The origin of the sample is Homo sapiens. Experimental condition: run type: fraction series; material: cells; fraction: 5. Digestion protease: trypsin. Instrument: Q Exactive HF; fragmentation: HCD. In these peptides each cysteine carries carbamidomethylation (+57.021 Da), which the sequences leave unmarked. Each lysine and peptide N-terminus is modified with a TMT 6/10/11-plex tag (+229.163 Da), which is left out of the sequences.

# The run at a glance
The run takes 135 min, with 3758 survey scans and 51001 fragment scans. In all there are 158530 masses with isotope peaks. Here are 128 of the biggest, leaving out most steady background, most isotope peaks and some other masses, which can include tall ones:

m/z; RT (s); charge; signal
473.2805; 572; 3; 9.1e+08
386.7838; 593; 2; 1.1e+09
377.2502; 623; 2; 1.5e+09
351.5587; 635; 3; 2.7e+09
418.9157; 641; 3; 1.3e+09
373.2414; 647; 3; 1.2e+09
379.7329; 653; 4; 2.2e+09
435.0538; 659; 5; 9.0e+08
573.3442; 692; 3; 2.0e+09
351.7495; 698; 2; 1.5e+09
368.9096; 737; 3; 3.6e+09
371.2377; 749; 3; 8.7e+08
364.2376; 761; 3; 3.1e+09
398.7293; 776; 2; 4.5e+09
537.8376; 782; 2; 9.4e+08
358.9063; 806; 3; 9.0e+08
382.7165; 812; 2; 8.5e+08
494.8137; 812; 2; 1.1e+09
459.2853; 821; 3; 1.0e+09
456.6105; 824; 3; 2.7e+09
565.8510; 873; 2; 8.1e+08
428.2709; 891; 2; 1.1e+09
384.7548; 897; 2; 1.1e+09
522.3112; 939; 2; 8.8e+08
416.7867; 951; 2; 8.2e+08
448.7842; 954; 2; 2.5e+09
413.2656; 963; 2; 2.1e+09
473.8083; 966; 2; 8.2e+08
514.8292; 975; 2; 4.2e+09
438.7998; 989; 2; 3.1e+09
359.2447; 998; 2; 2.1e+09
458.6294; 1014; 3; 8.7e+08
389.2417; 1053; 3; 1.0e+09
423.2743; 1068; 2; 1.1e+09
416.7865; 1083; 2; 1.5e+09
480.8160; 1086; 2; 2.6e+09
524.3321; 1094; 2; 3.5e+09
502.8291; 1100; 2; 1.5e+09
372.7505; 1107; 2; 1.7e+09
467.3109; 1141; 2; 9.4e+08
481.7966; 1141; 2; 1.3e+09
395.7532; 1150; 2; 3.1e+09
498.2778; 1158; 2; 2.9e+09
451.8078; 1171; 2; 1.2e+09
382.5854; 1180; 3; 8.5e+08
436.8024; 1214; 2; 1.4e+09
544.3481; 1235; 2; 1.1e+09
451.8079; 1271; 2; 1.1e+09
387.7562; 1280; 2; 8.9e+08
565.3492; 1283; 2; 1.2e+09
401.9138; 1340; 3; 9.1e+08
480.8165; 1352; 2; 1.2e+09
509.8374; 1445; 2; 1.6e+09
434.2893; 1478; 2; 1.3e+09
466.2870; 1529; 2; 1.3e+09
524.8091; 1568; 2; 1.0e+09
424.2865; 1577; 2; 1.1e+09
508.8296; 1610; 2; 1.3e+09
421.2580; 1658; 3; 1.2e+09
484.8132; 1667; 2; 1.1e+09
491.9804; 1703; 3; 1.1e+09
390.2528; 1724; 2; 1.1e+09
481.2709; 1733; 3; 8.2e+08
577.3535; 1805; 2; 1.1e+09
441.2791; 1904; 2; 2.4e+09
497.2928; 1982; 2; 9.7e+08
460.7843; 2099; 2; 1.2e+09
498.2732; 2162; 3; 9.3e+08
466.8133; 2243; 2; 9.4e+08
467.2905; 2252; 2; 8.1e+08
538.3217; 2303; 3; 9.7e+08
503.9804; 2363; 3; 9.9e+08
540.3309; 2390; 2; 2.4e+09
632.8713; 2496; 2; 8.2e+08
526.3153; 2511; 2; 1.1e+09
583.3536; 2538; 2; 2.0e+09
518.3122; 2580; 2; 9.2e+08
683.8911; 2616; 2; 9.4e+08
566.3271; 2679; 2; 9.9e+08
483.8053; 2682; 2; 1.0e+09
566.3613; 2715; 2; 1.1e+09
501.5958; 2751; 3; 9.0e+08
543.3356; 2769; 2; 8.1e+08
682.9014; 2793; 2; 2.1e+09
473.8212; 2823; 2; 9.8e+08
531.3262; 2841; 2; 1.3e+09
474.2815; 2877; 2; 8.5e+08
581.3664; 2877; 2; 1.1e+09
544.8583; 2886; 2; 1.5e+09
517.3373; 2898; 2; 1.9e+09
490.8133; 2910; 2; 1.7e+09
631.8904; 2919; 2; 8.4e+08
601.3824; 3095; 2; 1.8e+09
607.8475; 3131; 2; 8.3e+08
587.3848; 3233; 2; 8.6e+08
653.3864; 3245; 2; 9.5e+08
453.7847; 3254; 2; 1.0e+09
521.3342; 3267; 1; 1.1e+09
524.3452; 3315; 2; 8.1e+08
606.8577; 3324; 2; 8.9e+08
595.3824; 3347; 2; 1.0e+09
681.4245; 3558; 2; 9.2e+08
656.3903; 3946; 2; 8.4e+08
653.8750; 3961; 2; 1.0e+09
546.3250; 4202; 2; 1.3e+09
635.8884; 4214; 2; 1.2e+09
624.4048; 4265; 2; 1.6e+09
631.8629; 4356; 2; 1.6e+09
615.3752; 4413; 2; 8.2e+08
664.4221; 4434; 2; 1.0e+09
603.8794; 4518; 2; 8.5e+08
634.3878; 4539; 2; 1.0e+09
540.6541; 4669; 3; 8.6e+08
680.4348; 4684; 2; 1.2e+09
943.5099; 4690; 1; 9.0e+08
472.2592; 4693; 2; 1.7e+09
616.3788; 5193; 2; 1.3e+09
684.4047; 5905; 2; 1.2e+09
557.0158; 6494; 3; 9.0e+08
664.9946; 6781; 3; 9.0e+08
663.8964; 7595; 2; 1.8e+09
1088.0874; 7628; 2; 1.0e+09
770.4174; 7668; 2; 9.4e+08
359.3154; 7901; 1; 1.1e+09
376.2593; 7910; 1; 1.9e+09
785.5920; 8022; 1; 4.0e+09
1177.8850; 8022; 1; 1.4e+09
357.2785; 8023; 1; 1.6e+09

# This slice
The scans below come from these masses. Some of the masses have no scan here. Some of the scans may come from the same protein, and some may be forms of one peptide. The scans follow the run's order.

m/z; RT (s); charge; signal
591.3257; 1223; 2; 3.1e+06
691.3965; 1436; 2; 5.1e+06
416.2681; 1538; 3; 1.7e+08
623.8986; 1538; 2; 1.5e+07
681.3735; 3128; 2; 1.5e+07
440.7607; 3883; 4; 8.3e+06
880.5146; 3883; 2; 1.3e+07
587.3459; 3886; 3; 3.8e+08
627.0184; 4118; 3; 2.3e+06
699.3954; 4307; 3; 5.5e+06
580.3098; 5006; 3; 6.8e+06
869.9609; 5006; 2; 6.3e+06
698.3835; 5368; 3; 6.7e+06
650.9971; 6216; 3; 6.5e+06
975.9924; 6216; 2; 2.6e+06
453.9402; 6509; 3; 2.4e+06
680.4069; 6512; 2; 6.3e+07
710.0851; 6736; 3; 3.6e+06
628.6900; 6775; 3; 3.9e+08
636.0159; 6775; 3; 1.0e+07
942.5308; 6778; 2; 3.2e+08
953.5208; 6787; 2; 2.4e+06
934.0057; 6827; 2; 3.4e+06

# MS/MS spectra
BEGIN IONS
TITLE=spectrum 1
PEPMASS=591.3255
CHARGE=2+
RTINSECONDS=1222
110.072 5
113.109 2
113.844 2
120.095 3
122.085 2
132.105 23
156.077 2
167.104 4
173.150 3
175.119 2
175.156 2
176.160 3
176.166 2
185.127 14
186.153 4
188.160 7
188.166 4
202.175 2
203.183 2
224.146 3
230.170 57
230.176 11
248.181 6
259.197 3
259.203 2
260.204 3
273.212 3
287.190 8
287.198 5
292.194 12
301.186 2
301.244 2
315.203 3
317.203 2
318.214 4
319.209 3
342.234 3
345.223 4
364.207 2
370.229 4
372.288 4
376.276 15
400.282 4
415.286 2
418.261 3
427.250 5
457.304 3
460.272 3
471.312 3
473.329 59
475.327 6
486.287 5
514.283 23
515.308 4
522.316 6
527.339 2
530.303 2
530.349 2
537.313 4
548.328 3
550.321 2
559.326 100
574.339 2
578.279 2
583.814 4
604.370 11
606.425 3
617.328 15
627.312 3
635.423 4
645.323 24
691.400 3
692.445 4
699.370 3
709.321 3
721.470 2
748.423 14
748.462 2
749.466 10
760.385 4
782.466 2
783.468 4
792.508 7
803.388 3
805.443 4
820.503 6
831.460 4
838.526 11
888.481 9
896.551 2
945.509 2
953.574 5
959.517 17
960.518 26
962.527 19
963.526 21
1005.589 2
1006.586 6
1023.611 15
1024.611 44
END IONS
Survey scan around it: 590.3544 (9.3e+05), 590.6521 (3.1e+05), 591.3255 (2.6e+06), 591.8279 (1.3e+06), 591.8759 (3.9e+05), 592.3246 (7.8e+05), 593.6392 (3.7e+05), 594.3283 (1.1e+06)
Interpretation: GM(+15.99)GSMPK (prob. 90%)
Source protein: Coronin-1B (CORO1B, Q9BR76)
Assigned peaks: whole tag (230.170), a1 (259.197), b1 (287.190), b2-CH4SO (370.229), y1 (376.276), b3-CH4SO (427.250), y2 (473.329), b4-CH4SO (514.283), prec-CH4SO++ (559.326), b4 (578.279), y3 (604.370), b5-CH4SO (645.323), y4 (691.400), b5 (709.321), y5 (748.423), y6-CH4SO (831.460)

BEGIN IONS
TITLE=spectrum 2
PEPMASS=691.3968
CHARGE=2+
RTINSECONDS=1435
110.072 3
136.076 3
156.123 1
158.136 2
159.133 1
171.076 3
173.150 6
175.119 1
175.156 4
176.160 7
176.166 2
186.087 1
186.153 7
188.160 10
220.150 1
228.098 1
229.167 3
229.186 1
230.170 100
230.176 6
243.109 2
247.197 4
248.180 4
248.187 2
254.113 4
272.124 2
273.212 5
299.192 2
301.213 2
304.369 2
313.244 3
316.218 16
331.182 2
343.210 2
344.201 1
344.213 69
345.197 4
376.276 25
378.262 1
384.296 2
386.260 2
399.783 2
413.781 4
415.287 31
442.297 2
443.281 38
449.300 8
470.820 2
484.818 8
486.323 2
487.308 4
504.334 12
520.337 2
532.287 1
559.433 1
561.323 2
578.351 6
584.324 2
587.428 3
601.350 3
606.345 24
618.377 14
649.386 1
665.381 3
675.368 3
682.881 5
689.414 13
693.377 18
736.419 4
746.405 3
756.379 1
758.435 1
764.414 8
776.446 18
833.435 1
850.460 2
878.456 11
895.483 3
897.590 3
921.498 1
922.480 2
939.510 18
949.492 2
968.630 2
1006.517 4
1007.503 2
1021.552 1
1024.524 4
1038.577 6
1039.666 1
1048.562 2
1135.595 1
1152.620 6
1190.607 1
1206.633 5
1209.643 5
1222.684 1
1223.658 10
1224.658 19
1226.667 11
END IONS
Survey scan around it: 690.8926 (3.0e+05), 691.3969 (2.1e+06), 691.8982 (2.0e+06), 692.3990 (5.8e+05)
Interpretation: NVYSANQK (prob. 99%)
Source protein: Perilipin-2 (PLIN2, Q99541)
Assigned peaks: imm. Y (136.076), internal-AN (186.087), whole tag (230.170), internal-NQ (243.109), a1 (316.218), b1 (344.213), y1 (376.276), a2 (415.287), b2 (443.281), y2-H2O (486.323), y2-NH3 (487.308), y2 (504.334), a3 (578.351), y3-NH3 (601.350), b3 (606.345), y3 (618.377), a4 (665.381), b4-H2O (675.368), prec-NH3++ (682.881), y4 (689.414), b4 (693.377), a5 (736.419), b5-H2O (746.405), y5-H2O (758.435), b5 (764.414), y5 (776.446), a6 (850.460), b6 (878.456), y6-H2O (921.498), y6-NH3 (922.480), y6 (939.510), b7 (1006.517), y7-NH3 (1021.552), y7 (1038.577)

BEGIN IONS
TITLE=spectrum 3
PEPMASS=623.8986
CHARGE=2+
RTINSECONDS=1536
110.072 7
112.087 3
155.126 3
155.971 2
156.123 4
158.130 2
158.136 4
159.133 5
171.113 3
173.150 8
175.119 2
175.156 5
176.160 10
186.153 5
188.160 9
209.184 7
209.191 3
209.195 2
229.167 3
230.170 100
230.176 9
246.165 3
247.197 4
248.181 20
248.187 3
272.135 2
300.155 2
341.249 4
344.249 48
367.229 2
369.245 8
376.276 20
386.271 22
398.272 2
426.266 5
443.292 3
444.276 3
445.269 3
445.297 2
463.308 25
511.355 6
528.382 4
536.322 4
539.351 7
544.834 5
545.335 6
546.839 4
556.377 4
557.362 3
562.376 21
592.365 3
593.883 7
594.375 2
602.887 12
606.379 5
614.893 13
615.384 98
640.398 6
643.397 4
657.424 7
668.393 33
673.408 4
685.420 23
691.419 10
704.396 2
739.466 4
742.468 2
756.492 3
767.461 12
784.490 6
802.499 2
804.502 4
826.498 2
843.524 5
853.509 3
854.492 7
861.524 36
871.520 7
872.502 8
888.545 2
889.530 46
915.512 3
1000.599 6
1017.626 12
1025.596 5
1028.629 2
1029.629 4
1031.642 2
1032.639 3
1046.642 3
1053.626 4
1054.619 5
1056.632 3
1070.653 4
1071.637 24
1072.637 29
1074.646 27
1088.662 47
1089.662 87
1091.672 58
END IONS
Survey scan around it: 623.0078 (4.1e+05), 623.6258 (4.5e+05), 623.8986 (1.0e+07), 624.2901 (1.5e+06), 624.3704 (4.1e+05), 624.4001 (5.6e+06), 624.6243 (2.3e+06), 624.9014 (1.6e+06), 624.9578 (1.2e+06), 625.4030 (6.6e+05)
Interpretation: RGLEVSK (prob. 99%)
Source protein: Coronin-1B (CORO1B, Q9BR76)
Assigned peaks: imm. R-NH3 (112.087), whole tag (230.170), internal-GLE (300.155), y1 (376.276), b1 (386.271), b2-NH3 (426.266), b2 (443.292), y2-H2O (445.297), y2 (463.308), a3 (528.382), b3-NH3 (539.351), b3 (556.377), y3 (562.376), prec-H2O++ (614.893), prec-NH3++ (615.384), a4 (657.424), b4-NH3 (668.393), y4-H2O (673.408), b4 (685.420), y4 (691.419), a5 (756.492), b5-NH3 (767.461), b5 (784.490), y5 (804.502), a6 (843.524), b6-H2O (853.509), b6-NH3 (854.492), y6 (861.524), b6 (871.520)

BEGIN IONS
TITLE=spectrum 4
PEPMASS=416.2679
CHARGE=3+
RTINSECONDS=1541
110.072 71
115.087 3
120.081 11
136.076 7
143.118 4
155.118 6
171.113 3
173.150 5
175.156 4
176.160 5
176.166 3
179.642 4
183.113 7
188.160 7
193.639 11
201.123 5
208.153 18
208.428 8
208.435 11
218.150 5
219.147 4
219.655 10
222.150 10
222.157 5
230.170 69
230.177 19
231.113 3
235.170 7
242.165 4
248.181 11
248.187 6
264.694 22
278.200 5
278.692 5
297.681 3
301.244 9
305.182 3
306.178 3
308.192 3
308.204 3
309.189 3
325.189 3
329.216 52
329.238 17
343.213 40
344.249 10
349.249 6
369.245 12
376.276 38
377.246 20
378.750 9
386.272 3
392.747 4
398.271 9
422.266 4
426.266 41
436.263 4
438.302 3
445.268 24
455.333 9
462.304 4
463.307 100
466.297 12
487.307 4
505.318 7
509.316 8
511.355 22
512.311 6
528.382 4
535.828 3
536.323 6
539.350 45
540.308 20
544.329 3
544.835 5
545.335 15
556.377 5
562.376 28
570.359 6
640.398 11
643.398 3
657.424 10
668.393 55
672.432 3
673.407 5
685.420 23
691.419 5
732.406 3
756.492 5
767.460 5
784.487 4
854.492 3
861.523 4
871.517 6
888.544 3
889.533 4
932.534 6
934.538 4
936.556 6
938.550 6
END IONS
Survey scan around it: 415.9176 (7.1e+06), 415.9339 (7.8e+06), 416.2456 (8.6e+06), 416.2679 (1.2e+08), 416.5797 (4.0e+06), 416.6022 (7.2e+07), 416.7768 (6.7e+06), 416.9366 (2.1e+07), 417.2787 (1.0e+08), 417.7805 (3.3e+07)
Same neutral mass as scan 3, in a different charge state and at about the same time. The peaks in common include that scan's b4, b5, b6, y1, y2, y3, y4 and y6.
Interpretation: RGLEVSK (prob. 99%)
Source protein: Coronin-1B (CORO1B, Q9BR76)
Assigned peaks: b1++ (193.639), b2++ (222.150), whole tag (230.170), b3++ (278.692), b4++ (343.213), y1 (376.276), b1 (386.272), b5++ (392.747), b2-NH3 (426.266), b6++ (436.263), y2 (463.307), a3 (528.382), b3-NH3 (539.350), b3 (556.377), y3 (562.376), a4 (657.424), b4-NH3 (668.393), y4-H2O (673.407), b4 (685.420), y4 (691.419), a5 (756.492), b5-NH3 (767.460), b5 (784.487), b6-NH3 (854.492), y6 (861.523), b6 (871.517)

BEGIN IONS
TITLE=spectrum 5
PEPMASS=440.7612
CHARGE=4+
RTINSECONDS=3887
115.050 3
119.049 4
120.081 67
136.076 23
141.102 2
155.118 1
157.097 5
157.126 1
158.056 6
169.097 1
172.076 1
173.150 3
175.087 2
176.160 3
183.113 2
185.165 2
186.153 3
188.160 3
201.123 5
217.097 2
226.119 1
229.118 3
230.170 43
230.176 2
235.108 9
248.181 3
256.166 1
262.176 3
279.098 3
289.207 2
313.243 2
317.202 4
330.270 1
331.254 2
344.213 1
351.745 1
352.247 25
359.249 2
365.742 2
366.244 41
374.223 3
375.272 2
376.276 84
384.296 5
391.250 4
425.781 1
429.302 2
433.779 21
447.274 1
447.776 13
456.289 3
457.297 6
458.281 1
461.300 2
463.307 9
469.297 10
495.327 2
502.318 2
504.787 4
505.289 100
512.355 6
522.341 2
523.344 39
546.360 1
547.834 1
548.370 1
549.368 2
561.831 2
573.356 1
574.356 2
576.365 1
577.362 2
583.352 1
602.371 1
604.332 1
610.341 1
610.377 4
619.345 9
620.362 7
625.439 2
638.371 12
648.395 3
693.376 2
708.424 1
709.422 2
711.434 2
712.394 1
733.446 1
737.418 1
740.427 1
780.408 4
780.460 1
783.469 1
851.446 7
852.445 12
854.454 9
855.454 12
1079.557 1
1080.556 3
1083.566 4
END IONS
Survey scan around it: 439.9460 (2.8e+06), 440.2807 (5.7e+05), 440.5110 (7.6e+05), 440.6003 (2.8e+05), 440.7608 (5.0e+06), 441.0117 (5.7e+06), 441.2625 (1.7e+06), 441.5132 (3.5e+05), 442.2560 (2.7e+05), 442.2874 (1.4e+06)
Interpretation: SGKYDLDFK (prob. 99%)
Source protein: Alpha-enolase (ENO1, P06733)
Assigned peaks: imm. F (120.081), imm. Y (136.076), internal-DL-CO (201.123), internal-DL (229.118), whole tag (230.170), y2++ (262.176), internal-YD (279.098), a1 (289.207), b1 (317.202), y1-NH3 (359.249), b3++ (366.244), b2 (374.223), y1 (376.276), b4++ (447.776), b5++ (505.289), y2 (523.344), b6++ (561.831), b7-H2O++ (610.341), b7++ (619.345), y3-H2O (620.362), y3 (638.371), internal-GKYD (693.376), y4-H2O (733.446)

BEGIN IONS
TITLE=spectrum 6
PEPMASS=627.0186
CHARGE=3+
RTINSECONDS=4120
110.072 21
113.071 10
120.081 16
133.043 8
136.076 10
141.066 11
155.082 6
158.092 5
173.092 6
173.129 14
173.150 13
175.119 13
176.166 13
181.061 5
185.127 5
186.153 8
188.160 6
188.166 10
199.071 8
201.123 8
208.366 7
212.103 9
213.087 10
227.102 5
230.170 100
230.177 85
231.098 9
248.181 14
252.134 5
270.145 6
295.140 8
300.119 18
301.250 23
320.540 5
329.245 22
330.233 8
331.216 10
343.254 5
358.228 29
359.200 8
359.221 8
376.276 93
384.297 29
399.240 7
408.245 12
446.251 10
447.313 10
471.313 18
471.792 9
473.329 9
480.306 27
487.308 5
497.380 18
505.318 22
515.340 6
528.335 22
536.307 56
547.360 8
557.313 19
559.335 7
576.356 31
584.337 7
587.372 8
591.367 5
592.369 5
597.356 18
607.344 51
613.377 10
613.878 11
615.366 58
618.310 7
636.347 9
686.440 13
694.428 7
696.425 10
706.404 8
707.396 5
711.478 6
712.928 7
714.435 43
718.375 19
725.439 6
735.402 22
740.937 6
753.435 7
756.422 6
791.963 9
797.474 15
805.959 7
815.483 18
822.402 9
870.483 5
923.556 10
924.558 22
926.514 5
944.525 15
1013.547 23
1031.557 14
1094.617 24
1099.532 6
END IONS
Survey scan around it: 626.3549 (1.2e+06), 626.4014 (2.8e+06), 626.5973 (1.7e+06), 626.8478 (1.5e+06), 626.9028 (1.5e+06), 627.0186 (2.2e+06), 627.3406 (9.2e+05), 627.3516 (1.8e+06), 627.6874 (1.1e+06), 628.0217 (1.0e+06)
Interpretation: QIGSVTESLQACK (prob. 85%); alternatively QIGSVTESIQACK (prob. 15%)
Leucine and isoleucine cannot be told apart here.
Source protein: Alpha-enolase (ENO1, P06733) (or a close relative)
Assigned peaks under the best match: imm. C(cam) (133.043), whole tag (230.170), a1 (330.233), b1 (358.228), y1 (376.276), b2 (471.313), b3 (528.335), y2 (536.307), a4 (587.372), b4-H2O (597.356), y3 (607.344), b4 (615.366), a5 (686.440), b5-H2O (696.425), b5 (714.435), y4-NH3 (718.375), y4 (735.402), b6-H2O (797.474), b6 (815.483), b7-H2O (926.514), b7 (944.525), b8-H2O (1013.547), b8 (1031.557)

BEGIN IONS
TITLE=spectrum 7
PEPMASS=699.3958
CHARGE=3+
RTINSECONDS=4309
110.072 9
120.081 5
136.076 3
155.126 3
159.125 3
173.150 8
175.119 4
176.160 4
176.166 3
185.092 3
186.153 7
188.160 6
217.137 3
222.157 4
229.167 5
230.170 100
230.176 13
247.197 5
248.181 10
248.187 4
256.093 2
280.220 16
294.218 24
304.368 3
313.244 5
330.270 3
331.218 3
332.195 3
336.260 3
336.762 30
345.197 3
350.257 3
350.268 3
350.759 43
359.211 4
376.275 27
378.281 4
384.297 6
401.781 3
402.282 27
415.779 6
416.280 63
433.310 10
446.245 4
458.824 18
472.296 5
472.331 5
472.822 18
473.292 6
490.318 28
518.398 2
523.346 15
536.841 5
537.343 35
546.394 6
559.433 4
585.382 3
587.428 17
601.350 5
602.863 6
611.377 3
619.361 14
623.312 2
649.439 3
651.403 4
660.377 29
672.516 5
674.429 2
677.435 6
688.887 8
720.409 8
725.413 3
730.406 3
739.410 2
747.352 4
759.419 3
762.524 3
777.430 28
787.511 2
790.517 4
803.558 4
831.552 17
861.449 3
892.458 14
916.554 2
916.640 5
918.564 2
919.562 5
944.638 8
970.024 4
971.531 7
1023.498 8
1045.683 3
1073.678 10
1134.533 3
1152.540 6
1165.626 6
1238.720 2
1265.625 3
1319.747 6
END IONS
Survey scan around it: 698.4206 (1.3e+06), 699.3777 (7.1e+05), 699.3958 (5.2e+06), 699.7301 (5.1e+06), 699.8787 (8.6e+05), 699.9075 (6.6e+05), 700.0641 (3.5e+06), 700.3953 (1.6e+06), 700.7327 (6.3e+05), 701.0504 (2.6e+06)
Interpretation: KLMIEMDGTENK (prob. 99%)
Source protein: Alpha-enolase (ENO1, P06733)
Assigned peaks: whole tag (230.170), b1++ (294.218), b2++ (350.759), y1 (376.275), b3++ (416.280), b4++ (472.822), y2-NH3 (473.292), y2 (490.318), b5++ (537.343), a1 (559.433), b1 (587.428), y3-H2O (601.350), b6++ (602.863), y3 (619.361), b7++ (660.377), a2 (672.516), b8++ (688.887), y4 (720.409), b9-H2O++ (730.406), b9++ (739.410), y5-H2O (759.419), y5 (777.430), a3 (803.558), b3 (831.552), y6 (892.458), a4 (916.640), b4 (944.638), y7 (1023.498), a5 (1045.683), b5 (1073.678), y8-H2O (1134.533), y8 (1152.540), y9 (1265.625), b7 (1319.747)

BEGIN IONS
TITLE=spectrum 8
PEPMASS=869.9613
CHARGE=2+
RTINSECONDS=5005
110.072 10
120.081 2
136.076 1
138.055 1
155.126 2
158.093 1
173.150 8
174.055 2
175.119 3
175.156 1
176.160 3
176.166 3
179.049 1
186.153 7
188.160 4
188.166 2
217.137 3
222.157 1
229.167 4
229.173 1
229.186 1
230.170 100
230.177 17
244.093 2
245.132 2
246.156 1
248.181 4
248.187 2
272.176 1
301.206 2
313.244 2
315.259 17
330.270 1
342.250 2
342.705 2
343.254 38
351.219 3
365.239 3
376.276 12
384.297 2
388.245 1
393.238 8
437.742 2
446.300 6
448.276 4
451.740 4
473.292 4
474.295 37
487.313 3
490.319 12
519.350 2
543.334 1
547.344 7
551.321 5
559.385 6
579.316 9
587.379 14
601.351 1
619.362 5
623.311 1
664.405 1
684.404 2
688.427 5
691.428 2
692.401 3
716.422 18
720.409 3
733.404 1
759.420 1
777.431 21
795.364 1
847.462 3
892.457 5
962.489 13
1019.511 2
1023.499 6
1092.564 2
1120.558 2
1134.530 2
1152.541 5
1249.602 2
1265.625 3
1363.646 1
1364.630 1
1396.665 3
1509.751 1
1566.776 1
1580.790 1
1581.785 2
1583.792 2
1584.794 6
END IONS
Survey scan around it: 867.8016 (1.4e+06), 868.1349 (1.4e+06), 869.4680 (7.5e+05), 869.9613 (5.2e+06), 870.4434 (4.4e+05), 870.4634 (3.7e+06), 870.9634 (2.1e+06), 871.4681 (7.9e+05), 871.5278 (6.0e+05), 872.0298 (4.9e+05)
Against scan 7, this peptide measures about 357.26 Da lighter. The peaks in common include that scan's y2, y3, y4, y5, y6, y7, y8 and y9. Shifted by that mass: scan 7's b3 to 474.295 (b2 here), b4 to 587.379 (b3 here), b5 to 716.422 (b4 here), b7 to 962.489 (b6 here).
Interpretation: LMIEMDGTENK (prob. 99%)
Source protein: Alpha-enolase (ENO1, P06733)
Assigned peaks: internal-MI-CO (217.137), whole tag (230.170), internal-EN (244.093), internal-MI (245.132), a1 (315.259), b1 (343.254), y1 (376.276), a2 (446.300), y2-NH3 (473.292), b2 (474.295), y2 (490.319), a3 (559.385), b3 (587.379), y3-H2O (601.351), y3 (619.362), a4 (688.427), b4 (716.422), y4 (720.409), y5-H2O (759.420), y5 (777.431), b5 (847.462), y6 (892.457), b6 (962.489), b7 (1019.511), y7 (1023.499), a8 (1092.564), b8 (1120.558), y8-H2O (1134.530), y8 (1152.541), b9 (1249.602), y9 (1265.625), b10 (1363.646), y10 (1396.665)

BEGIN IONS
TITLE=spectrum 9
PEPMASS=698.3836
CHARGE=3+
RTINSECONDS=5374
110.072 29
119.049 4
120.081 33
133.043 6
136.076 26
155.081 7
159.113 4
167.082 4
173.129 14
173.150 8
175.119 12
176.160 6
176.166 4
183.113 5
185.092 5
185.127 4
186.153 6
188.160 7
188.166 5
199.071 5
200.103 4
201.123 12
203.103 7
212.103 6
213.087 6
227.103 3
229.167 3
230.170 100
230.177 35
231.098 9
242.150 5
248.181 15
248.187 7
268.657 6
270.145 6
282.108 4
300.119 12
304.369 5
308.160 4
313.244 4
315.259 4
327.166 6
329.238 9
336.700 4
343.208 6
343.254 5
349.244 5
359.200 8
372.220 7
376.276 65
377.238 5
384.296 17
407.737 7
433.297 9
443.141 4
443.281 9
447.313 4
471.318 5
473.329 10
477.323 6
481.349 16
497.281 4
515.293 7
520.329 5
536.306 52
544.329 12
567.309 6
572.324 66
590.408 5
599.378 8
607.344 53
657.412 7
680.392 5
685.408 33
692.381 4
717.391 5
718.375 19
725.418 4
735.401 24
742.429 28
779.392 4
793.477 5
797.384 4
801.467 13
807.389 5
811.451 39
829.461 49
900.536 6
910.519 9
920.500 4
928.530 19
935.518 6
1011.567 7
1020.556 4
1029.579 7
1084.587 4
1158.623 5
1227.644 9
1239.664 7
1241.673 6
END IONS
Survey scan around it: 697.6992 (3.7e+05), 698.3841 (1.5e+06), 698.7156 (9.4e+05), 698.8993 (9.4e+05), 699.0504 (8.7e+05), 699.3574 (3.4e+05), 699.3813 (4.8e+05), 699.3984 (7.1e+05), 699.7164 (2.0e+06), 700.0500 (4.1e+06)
Relative to scan 6, this peptide measures about 214.10 Da heavier. Shared peaks include scan 6's y1, y2, y3 and y4. Shifted by that mass: scan 6's b1 to 572.324 (b3 here), b2 to 685.408 (b4 here), b3 to 742.429 (b5 here), b4 to 829.461 (b6 here), b5 to 928.530 (b7 here).
Interpretation: VNQ(+0.98)IGSVTESLQACK (prob. 80%); alternatively VNQ(+0.98)IGSVTESIQACK (prob. 15%)
Leucine and isoleucine cannot be told apart here.
Source protein: Alpha-enolase (ENO1, P06733) (or a close relative)
Assigned peaks under the best match: imm. C(cam) (133.043), internal-VT-CO (173.129), internal-VT-H2O (183.113), internal-QA (200.103), internal-VT (201.123), internal-TE-CO (203.103), internal-TE-H2O (213.087), whole tag (230.170), internal-TE (231.098), internal-LQ (242.150), y2++ (268.657), b1 (329.238), y1 (376.276), b2 (443.281), y2 (536.306), a3 (544.329), b3 (572.324), y3 (607.344), a4 (657.412), b4 (685.408), prec-H2O+++ (692.381), y4-H2O (717.391), y4-NH3 (718.375), y4 (735.401), b5 (742.429), a6 (801.467), b6-H2O (811.451), b6 (829.461), a7 (900.536), b7-H2O (910.519), b7 (928.530), y6 (935.518), b8-H2O (1011.567), b8 (1029.579), b9 (1158.623), b10-H2O (1227.644)

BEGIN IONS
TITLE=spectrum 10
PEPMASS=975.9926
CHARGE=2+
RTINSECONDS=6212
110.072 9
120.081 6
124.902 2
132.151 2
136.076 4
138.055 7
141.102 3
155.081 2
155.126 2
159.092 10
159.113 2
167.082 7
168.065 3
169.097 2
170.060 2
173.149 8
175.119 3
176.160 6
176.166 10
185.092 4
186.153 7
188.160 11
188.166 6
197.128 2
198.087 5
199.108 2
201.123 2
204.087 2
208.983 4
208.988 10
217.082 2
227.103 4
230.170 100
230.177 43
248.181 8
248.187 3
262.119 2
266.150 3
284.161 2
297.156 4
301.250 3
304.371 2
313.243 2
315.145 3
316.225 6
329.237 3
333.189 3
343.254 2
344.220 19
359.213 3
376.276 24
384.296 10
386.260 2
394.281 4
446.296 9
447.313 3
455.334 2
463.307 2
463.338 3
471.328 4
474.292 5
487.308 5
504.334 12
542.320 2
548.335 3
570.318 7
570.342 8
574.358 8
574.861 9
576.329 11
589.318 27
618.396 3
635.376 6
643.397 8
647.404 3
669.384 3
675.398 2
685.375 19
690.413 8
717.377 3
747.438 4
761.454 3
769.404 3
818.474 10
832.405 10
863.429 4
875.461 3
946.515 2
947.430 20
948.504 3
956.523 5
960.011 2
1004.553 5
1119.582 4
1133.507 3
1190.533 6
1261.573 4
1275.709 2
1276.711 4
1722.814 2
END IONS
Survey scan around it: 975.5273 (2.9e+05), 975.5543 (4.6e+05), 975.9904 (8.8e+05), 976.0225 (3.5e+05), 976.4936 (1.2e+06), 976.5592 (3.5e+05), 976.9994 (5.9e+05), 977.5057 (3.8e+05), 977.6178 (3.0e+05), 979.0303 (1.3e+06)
Interpretation: PFDQDDWGAWQK (prob. 99%)
Source protein: Alpha-enolase (ENO1, P06733)
Assigned peaks: imm. F (120.081), imm. W (159.092), whole tag (230.170), internal-WGA (315.145), y1 (376.276), a2 (446.296), b2 (474.292), y2-NH3 (487.308), y2 (504.334), b3 (589.318), y3 (690.413), b4 (717.377), y4 (761.454), y5 (818.474), b5 (832.405), b6 (947.430), y6 (1004.553), y7 (1119.582), b7 (1133.507), b8 (1190.533), b9 (1261.573)

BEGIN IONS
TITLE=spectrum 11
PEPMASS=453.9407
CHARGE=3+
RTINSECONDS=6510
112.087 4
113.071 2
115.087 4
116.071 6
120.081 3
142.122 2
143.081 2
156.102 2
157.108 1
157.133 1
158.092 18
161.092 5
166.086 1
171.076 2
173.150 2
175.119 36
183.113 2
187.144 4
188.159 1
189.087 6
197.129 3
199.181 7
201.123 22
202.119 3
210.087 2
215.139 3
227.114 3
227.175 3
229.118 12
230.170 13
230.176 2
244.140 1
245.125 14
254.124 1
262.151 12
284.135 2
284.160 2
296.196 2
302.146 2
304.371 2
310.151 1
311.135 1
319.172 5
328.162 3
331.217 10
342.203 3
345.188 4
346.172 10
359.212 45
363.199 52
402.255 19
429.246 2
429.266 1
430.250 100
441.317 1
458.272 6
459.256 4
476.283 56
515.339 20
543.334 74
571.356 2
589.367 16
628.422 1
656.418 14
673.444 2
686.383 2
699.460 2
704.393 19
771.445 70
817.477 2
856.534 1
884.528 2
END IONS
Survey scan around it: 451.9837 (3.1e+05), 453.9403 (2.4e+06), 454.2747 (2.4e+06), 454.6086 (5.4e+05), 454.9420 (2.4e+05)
Interpretation: EAILDIITSR (prob. 99%)
Source protein: Annexin A6 (ANXA6, P08133)
Assigned peaks: imm. R-NH3 (112.087), y1-H2O (157.108), y1-NH3 (158.092), internal-TS-CO (161.092), internal-TS-H2O (171.076), y1 (175.119), internal-IT-CO (187.144), internal-TS (189.087), internal-IT-H2O (197.129), internal-IL-CO (199.181), internal-LD-CO (201.123), internal-IT (215.139), internal-IL (227.175), internal-LD (229.118), whole tag (230.170), y2-H2O (244.140), y2-NH3 (245.125), y2 (262.151), a1 (331.217), internal-ILD (342.203), y3-H2O (345.188), y3-NH3 (346.172), b1 (359.212), y3 (363.199), a2 (402.255), b2 (430.250), y4-H2O (458.272), y4-NH3 (459.256), y4 (476.283), a3 (515.339), b3 (543.334), y5-H2O (571.356), y5 (589.367), a4 (628.422), b4 (656.418), y6-H2O (686.383), y6 (704.393), b5 (771.445), y7 (817.477), a6 (856.534), b6 (884.528)

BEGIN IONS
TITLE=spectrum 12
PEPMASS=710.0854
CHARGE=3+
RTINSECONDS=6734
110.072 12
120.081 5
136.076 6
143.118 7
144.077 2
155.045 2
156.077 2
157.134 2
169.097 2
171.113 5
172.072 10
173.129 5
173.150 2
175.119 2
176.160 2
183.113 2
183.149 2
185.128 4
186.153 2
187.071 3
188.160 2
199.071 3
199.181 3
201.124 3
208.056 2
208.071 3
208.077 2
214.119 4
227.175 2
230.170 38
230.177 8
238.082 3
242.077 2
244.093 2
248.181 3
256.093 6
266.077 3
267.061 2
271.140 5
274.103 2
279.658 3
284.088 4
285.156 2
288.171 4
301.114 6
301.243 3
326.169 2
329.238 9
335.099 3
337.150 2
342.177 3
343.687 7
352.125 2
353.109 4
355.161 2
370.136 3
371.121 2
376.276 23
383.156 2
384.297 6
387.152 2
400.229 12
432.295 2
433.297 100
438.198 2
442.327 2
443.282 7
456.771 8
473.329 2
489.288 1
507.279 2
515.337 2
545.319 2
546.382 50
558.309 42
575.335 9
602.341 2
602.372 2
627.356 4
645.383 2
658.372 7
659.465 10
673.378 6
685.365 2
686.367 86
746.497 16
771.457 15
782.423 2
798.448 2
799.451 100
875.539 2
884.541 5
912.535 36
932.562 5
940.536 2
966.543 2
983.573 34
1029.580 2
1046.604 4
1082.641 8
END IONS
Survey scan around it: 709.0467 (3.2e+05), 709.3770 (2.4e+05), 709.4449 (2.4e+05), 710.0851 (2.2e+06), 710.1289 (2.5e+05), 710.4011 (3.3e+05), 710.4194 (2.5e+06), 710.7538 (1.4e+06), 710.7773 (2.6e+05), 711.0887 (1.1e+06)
Interpretation: VNDQLIAVNGESLLGK (prob. 99%)
Source protein: Partitioning defective 3 homolog (PARD3, Q8TEW0)
Assigned peaks: internal-AV-CO (143.118), internal-NG-CO (144.077), internal-IA-CO (157.134), internal-AV (171.113), internal-NG (172.072), internal-SL-CO (173.129), internal-SL-H2O (183.113), internal-IA (185.128), internal-GE (187.071), internal-LI-CO (199.181), internal-SL (201.124), internal-VN (214.119), internal-LI (227.175), whole tag (230.170), internal-DQ (244.093), internal-GES-H2O (256.093), internal-VNG (271.140), internal-GES (274.103), internal-AVN (285.156), internal-NGE (301.114), a1 (301.243), b1 (329.238), internal-AVNG (342.177), y1 (376.276), y2 (433.297), b2 (443.282), y3 (546.382), b3 (558.309), a4 (658.372), y4 (659.465), b4 (686.367), y5 (746.497), a5 (771.457), b5-NH3 (782.423), b5 (799.451), y6 (875.539), a6 (884.541), b6 (912.535), y7 (932.562), b7-NH3 (966.543), b7 (983.573), y8-NH3 (1029.580), y8 (1046.604), b8 (1082.641)

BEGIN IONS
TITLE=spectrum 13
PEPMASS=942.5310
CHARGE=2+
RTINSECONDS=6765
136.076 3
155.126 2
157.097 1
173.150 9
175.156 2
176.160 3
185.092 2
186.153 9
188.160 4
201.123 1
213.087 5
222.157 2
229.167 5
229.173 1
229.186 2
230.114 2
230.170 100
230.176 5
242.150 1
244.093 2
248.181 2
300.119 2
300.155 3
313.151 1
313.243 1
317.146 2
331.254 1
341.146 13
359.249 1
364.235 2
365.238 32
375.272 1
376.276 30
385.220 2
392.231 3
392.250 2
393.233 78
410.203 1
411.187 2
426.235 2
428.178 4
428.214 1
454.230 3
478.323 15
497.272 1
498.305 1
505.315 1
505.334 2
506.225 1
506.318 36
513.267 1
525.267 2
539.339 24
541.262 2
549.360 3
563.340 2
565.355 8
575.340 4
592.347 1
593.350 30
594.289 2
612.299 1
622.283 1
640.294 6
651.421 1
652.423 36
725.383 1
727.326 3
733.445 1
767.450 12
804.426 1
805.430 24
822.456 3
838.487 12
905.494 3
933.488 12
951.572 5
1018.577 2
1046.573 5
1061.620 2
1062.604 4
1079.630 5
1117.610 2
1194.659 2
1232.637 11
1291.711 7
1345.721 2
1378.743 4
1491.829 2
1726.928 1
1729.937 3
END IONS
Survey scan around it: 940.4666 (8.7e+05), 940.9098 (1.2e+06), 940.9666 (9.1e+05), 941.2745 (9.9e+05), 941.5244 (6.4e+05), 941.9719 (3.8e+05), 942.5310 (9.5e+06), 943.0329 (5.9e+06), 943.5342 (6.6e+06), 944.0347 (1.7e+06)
Interpretation: YISPDQLADLYK (prob. 99%)
Source protein: Alpha-enolase (ENO1, P06733)
Assigned peaks: imm. Y (136.076), internal-SP-CO (157.097), internal-SP (185.092), internal-IS (201.123), internal-PD (213.087), whole tag (230.170), internal-QL (242.150), internal-DQ (244.093), internal-SPD (300.119), internal-LAD (300.155), internal-PDQ (341.146), y1-NH3 (359.249), a1 (365.238), y1 (376.276), b1 (393.233), internal-SPDQ (428.178), internal-DQLA (428.214), internal-PDQL (454.230), a2 (478.323), b2 (506.318), internal-PDQLA (525.267), y2 (539.339), a3 (565.355), b3-H2O (575.340), b3 (593.350), internal-PDQLAD (640.294), y3 (652.423), y4 (767.450), b5 (805.430), y5 (838.487), a6 (905.494), b6 (933.488), y6 (951.572), a7 (1018.577), b7 (1046.573), y7-H2O (1061.620), y7-NH3 (1062.604), y7 (1079.630), b8 (1117.610), y8 (1194.659), b9 (1232.637), y9 (1291.711), b10 (1345.721), y10 (1378.743), y11 (1491.829)

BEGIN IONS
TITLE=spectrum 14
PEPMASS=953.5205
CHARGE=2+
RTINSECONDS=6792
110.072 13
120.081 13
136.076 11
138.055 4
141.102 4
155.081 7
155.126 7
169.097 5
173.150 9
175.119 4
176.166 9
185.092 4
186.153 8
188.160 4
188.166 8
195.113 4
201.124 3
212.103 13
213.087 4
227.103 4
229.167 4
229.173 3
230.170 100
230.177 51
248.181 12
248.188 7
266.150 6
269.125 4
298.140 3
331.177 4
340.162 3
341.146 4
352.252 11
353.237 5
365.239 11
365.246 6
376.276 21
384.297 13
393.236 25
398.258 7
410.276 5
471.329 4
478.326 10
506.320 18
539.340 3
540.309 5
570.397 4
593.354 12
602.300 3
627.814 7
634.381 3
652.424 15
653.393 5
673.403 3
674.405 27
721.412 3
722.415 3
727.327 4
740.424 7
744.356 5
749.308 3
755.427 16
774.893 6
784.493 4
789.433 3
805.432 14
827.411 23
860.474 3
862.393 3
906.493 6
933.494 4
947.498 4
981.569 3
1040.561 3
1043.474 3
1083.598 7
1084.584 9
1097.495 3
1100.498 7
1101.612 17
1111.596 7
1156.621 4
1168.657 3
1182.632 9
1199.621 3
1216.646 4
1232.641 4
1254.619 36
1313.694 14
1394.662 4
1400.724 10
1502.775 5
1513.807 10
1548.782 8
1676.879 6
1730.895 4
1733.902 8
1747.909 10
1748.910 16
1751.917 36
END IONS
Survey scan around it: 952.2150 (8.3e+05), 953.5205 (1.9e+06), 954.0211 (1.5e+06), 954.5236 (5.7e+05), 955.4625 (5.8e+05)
Relative to scan 13, this peptide measures about 21.98 Da heavier. Recurring here: that scan's b1, b2, b3, b5, b6, y1, y2 and y3. Shifted by that mass: that scan's b9 to 1254.619, y4 to 789.433, y5 to 860.474, y7 to 1101.612, y8 to 1216.646.
Interpretation: YISPDQLADLYK + a sodium ion in place of a proton (+21.982 Da) (site open) (prob. 90%)
Source protein: Alpha-enolase (ENO1, P06733)
Assigned peaks: imm. Y (136.076), whole tag (230.170), internal-PDQ (341.146), a1 (365.239), y1 (376.276), b1 (393.236), a2 (478.326), b2 (506.320), y2 (539.340), b3 (593.354), y3 (652.424), y4 (789.433), b5 (805.432), y5 (860.474), b6 (933.494), y7-H2O (1083.598), y7-NH3 (1084.584), y7 (1101.612), y8-NH3 (1199.621), y8 (1216.646), b9 (1254.619), y9 (1313.694), y10 (1400.724), y11 (1513.807)

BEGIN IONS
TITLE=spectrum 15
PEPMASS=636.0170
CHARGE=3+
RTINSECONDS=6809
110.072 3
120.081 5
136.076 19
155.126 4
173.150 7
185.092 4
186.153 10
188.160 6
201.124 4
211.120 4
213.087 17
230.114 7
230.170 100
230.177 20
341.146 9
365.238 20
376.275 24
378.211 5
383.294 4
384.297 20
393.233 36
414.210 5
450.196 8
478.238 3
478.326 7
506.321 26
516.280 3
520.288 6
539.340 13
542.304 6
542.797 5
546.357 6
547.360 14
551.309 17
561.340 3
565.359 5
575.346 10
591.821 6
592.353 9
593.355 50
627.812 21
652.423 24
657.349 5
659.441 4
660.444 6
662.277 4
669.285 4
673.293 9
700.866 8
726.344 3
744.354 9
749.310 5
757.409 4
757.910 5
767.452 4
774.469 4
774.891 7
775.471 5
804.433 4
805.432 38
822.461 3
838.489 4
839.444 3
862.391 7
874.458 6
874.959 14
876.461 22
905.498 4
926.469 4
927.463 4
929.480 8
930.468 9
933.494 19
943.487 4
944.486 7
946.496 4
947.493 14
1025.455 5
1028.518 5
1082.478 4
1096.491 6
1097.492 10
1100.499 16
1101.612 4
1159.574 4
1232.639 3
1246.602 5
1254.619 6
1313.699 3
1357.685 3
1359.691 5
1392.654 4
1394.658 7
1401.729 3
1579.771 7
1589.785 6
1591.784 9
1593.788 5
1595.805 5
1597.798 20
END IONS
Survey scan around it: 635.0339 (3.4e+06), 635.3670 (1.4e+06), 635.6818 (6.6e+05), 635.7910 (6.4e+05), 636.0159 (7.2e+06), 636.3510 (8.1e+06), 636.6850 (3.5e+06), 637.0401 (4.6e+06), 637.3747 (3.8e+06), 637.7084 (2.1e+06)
Interpretation: unassigned

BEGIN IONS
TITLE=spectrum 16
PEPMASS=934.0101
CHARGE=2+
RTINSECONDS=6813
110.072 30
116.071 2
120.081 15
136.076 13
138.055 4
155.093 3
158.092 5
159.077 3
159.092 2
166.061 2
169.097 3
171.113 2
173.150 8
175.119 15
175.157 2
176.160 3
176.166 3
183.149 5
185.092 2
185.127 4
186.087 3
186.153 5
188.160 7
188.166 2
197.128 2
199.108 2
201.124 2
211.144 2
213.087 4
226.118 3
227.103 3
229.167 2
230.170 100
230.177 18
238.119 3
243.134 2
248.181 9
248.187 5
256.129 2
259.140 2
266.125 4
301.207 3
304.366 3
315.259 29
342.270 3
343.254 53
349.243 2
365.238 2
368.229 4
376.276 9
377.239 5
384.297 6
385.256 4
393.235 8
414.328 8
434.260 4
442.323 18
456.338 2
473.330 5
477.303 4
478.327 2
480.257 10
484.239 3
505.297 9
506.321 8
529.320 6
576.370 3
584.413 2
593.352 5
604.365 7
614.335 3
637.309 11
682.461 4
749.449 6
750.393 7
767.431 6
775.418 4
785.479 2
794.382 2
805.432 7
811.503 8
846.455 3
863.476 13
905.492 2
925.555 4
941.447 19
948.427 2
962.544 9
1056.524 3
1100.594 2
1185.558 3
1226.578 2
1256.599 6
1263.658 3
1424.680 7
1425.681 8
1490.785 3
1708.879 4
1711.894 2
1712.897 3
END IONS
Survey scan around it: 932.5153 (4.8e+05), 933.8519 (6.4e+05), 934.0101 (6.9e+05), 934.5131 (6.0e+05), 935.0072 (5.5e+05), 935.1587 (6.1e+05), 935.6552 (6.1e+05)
Interpretation: FGAVYSSDEALIPIR (prob. 99%)
Source protein: Caspase-10 (CASP10, Q92851)
Assigned peaks: imm. F (120.081), imm. Y (136.076), y1-NH3 (158.092), y1 (175.119), whole tag (230.170), a1 (349.243), y3-NH3 (368.229), b1 (377.239), y3 (385.256), b2 (434.260), a3 (477.303), b3 (505.297), a4 (576.370), b4 (604.365), y6 (682.461), b5 (767.431), y7 (811.503), b8 (1056.524), y10 (1100.594), b9 (1185.558), b10 (1256.599), y11 (1263.658), y14 (1490.785)

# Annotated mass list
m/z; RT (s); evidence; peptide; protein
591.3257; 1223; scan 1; GM(+15.99)GSMPK; CORO1B
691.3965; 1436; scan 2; NVYSANQK; PLIN2
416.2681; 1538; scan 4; RGLEVSK; CORO1B
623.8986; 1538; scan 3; RGLEVSK; CORO1B
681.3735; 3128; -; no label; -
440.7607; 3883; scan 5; SGKYDLDFK; ENO1
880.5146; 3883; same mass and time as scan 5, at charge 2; SGKYDLDFK; ENO1
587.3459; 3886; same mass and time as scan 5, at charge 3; SGKYDLDFK; ENO1
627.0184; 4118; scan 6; QIGSVTESLQACK; ENO1 (or a close relative)
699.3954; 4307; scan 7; KLMIEMDGTENK; ENO1
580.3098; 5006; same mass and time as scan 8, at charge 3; LMIEMDGTENK; ENO1
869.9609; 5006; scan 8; LMIEMDGTENK; ENO1
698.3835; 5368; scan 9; VNQ(+0.98)IGSVTESLQACK (I or L uncertain); ENO1 (or a close relative)
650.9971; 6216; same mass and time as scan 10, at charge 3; PFDQDDWGAWQK; ENO1
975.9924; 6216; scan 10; PFDQDDWGAWQK; ENO1
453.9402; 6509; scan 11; EAILDIITSR; ANXA6
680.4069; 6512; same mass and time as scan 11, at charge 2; EAILDIITSR; ANXA6
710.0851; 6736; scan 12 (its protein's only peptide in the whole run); VNDQLIAVNGESLLGK; PARD3 (rests on one peptide)
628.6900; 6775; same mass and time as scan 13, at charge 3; YISPDQLADLYK; ENO1
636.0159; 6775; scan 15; no label; -
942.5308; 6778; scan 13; YISPDQLADLYK; ENO1
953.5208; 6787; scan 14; YISPDQLADLYK with a sodium ion in place of a proton (+21.982 Da); the site is not settled; ENO1
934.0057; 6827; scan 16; FGAVYSSDEALIPIR; CASP10

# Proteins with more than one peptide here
- Scans 1, 3 and 4: 2 peptides of Coronin-1B (CORO1B, Q9BR76). These scans cover residues 318-331 of its 489 residues.
- Scans 5, 6, 7, 8, 9, 10, 13 and 14: 7 peptides of Alpha-enolase (ENO1, P06733). These scans cover residues 92-103, 254-262, 270-281, 295-306 and 344-358 of its 434 residues. 2 of the peptides could also come from a close relative.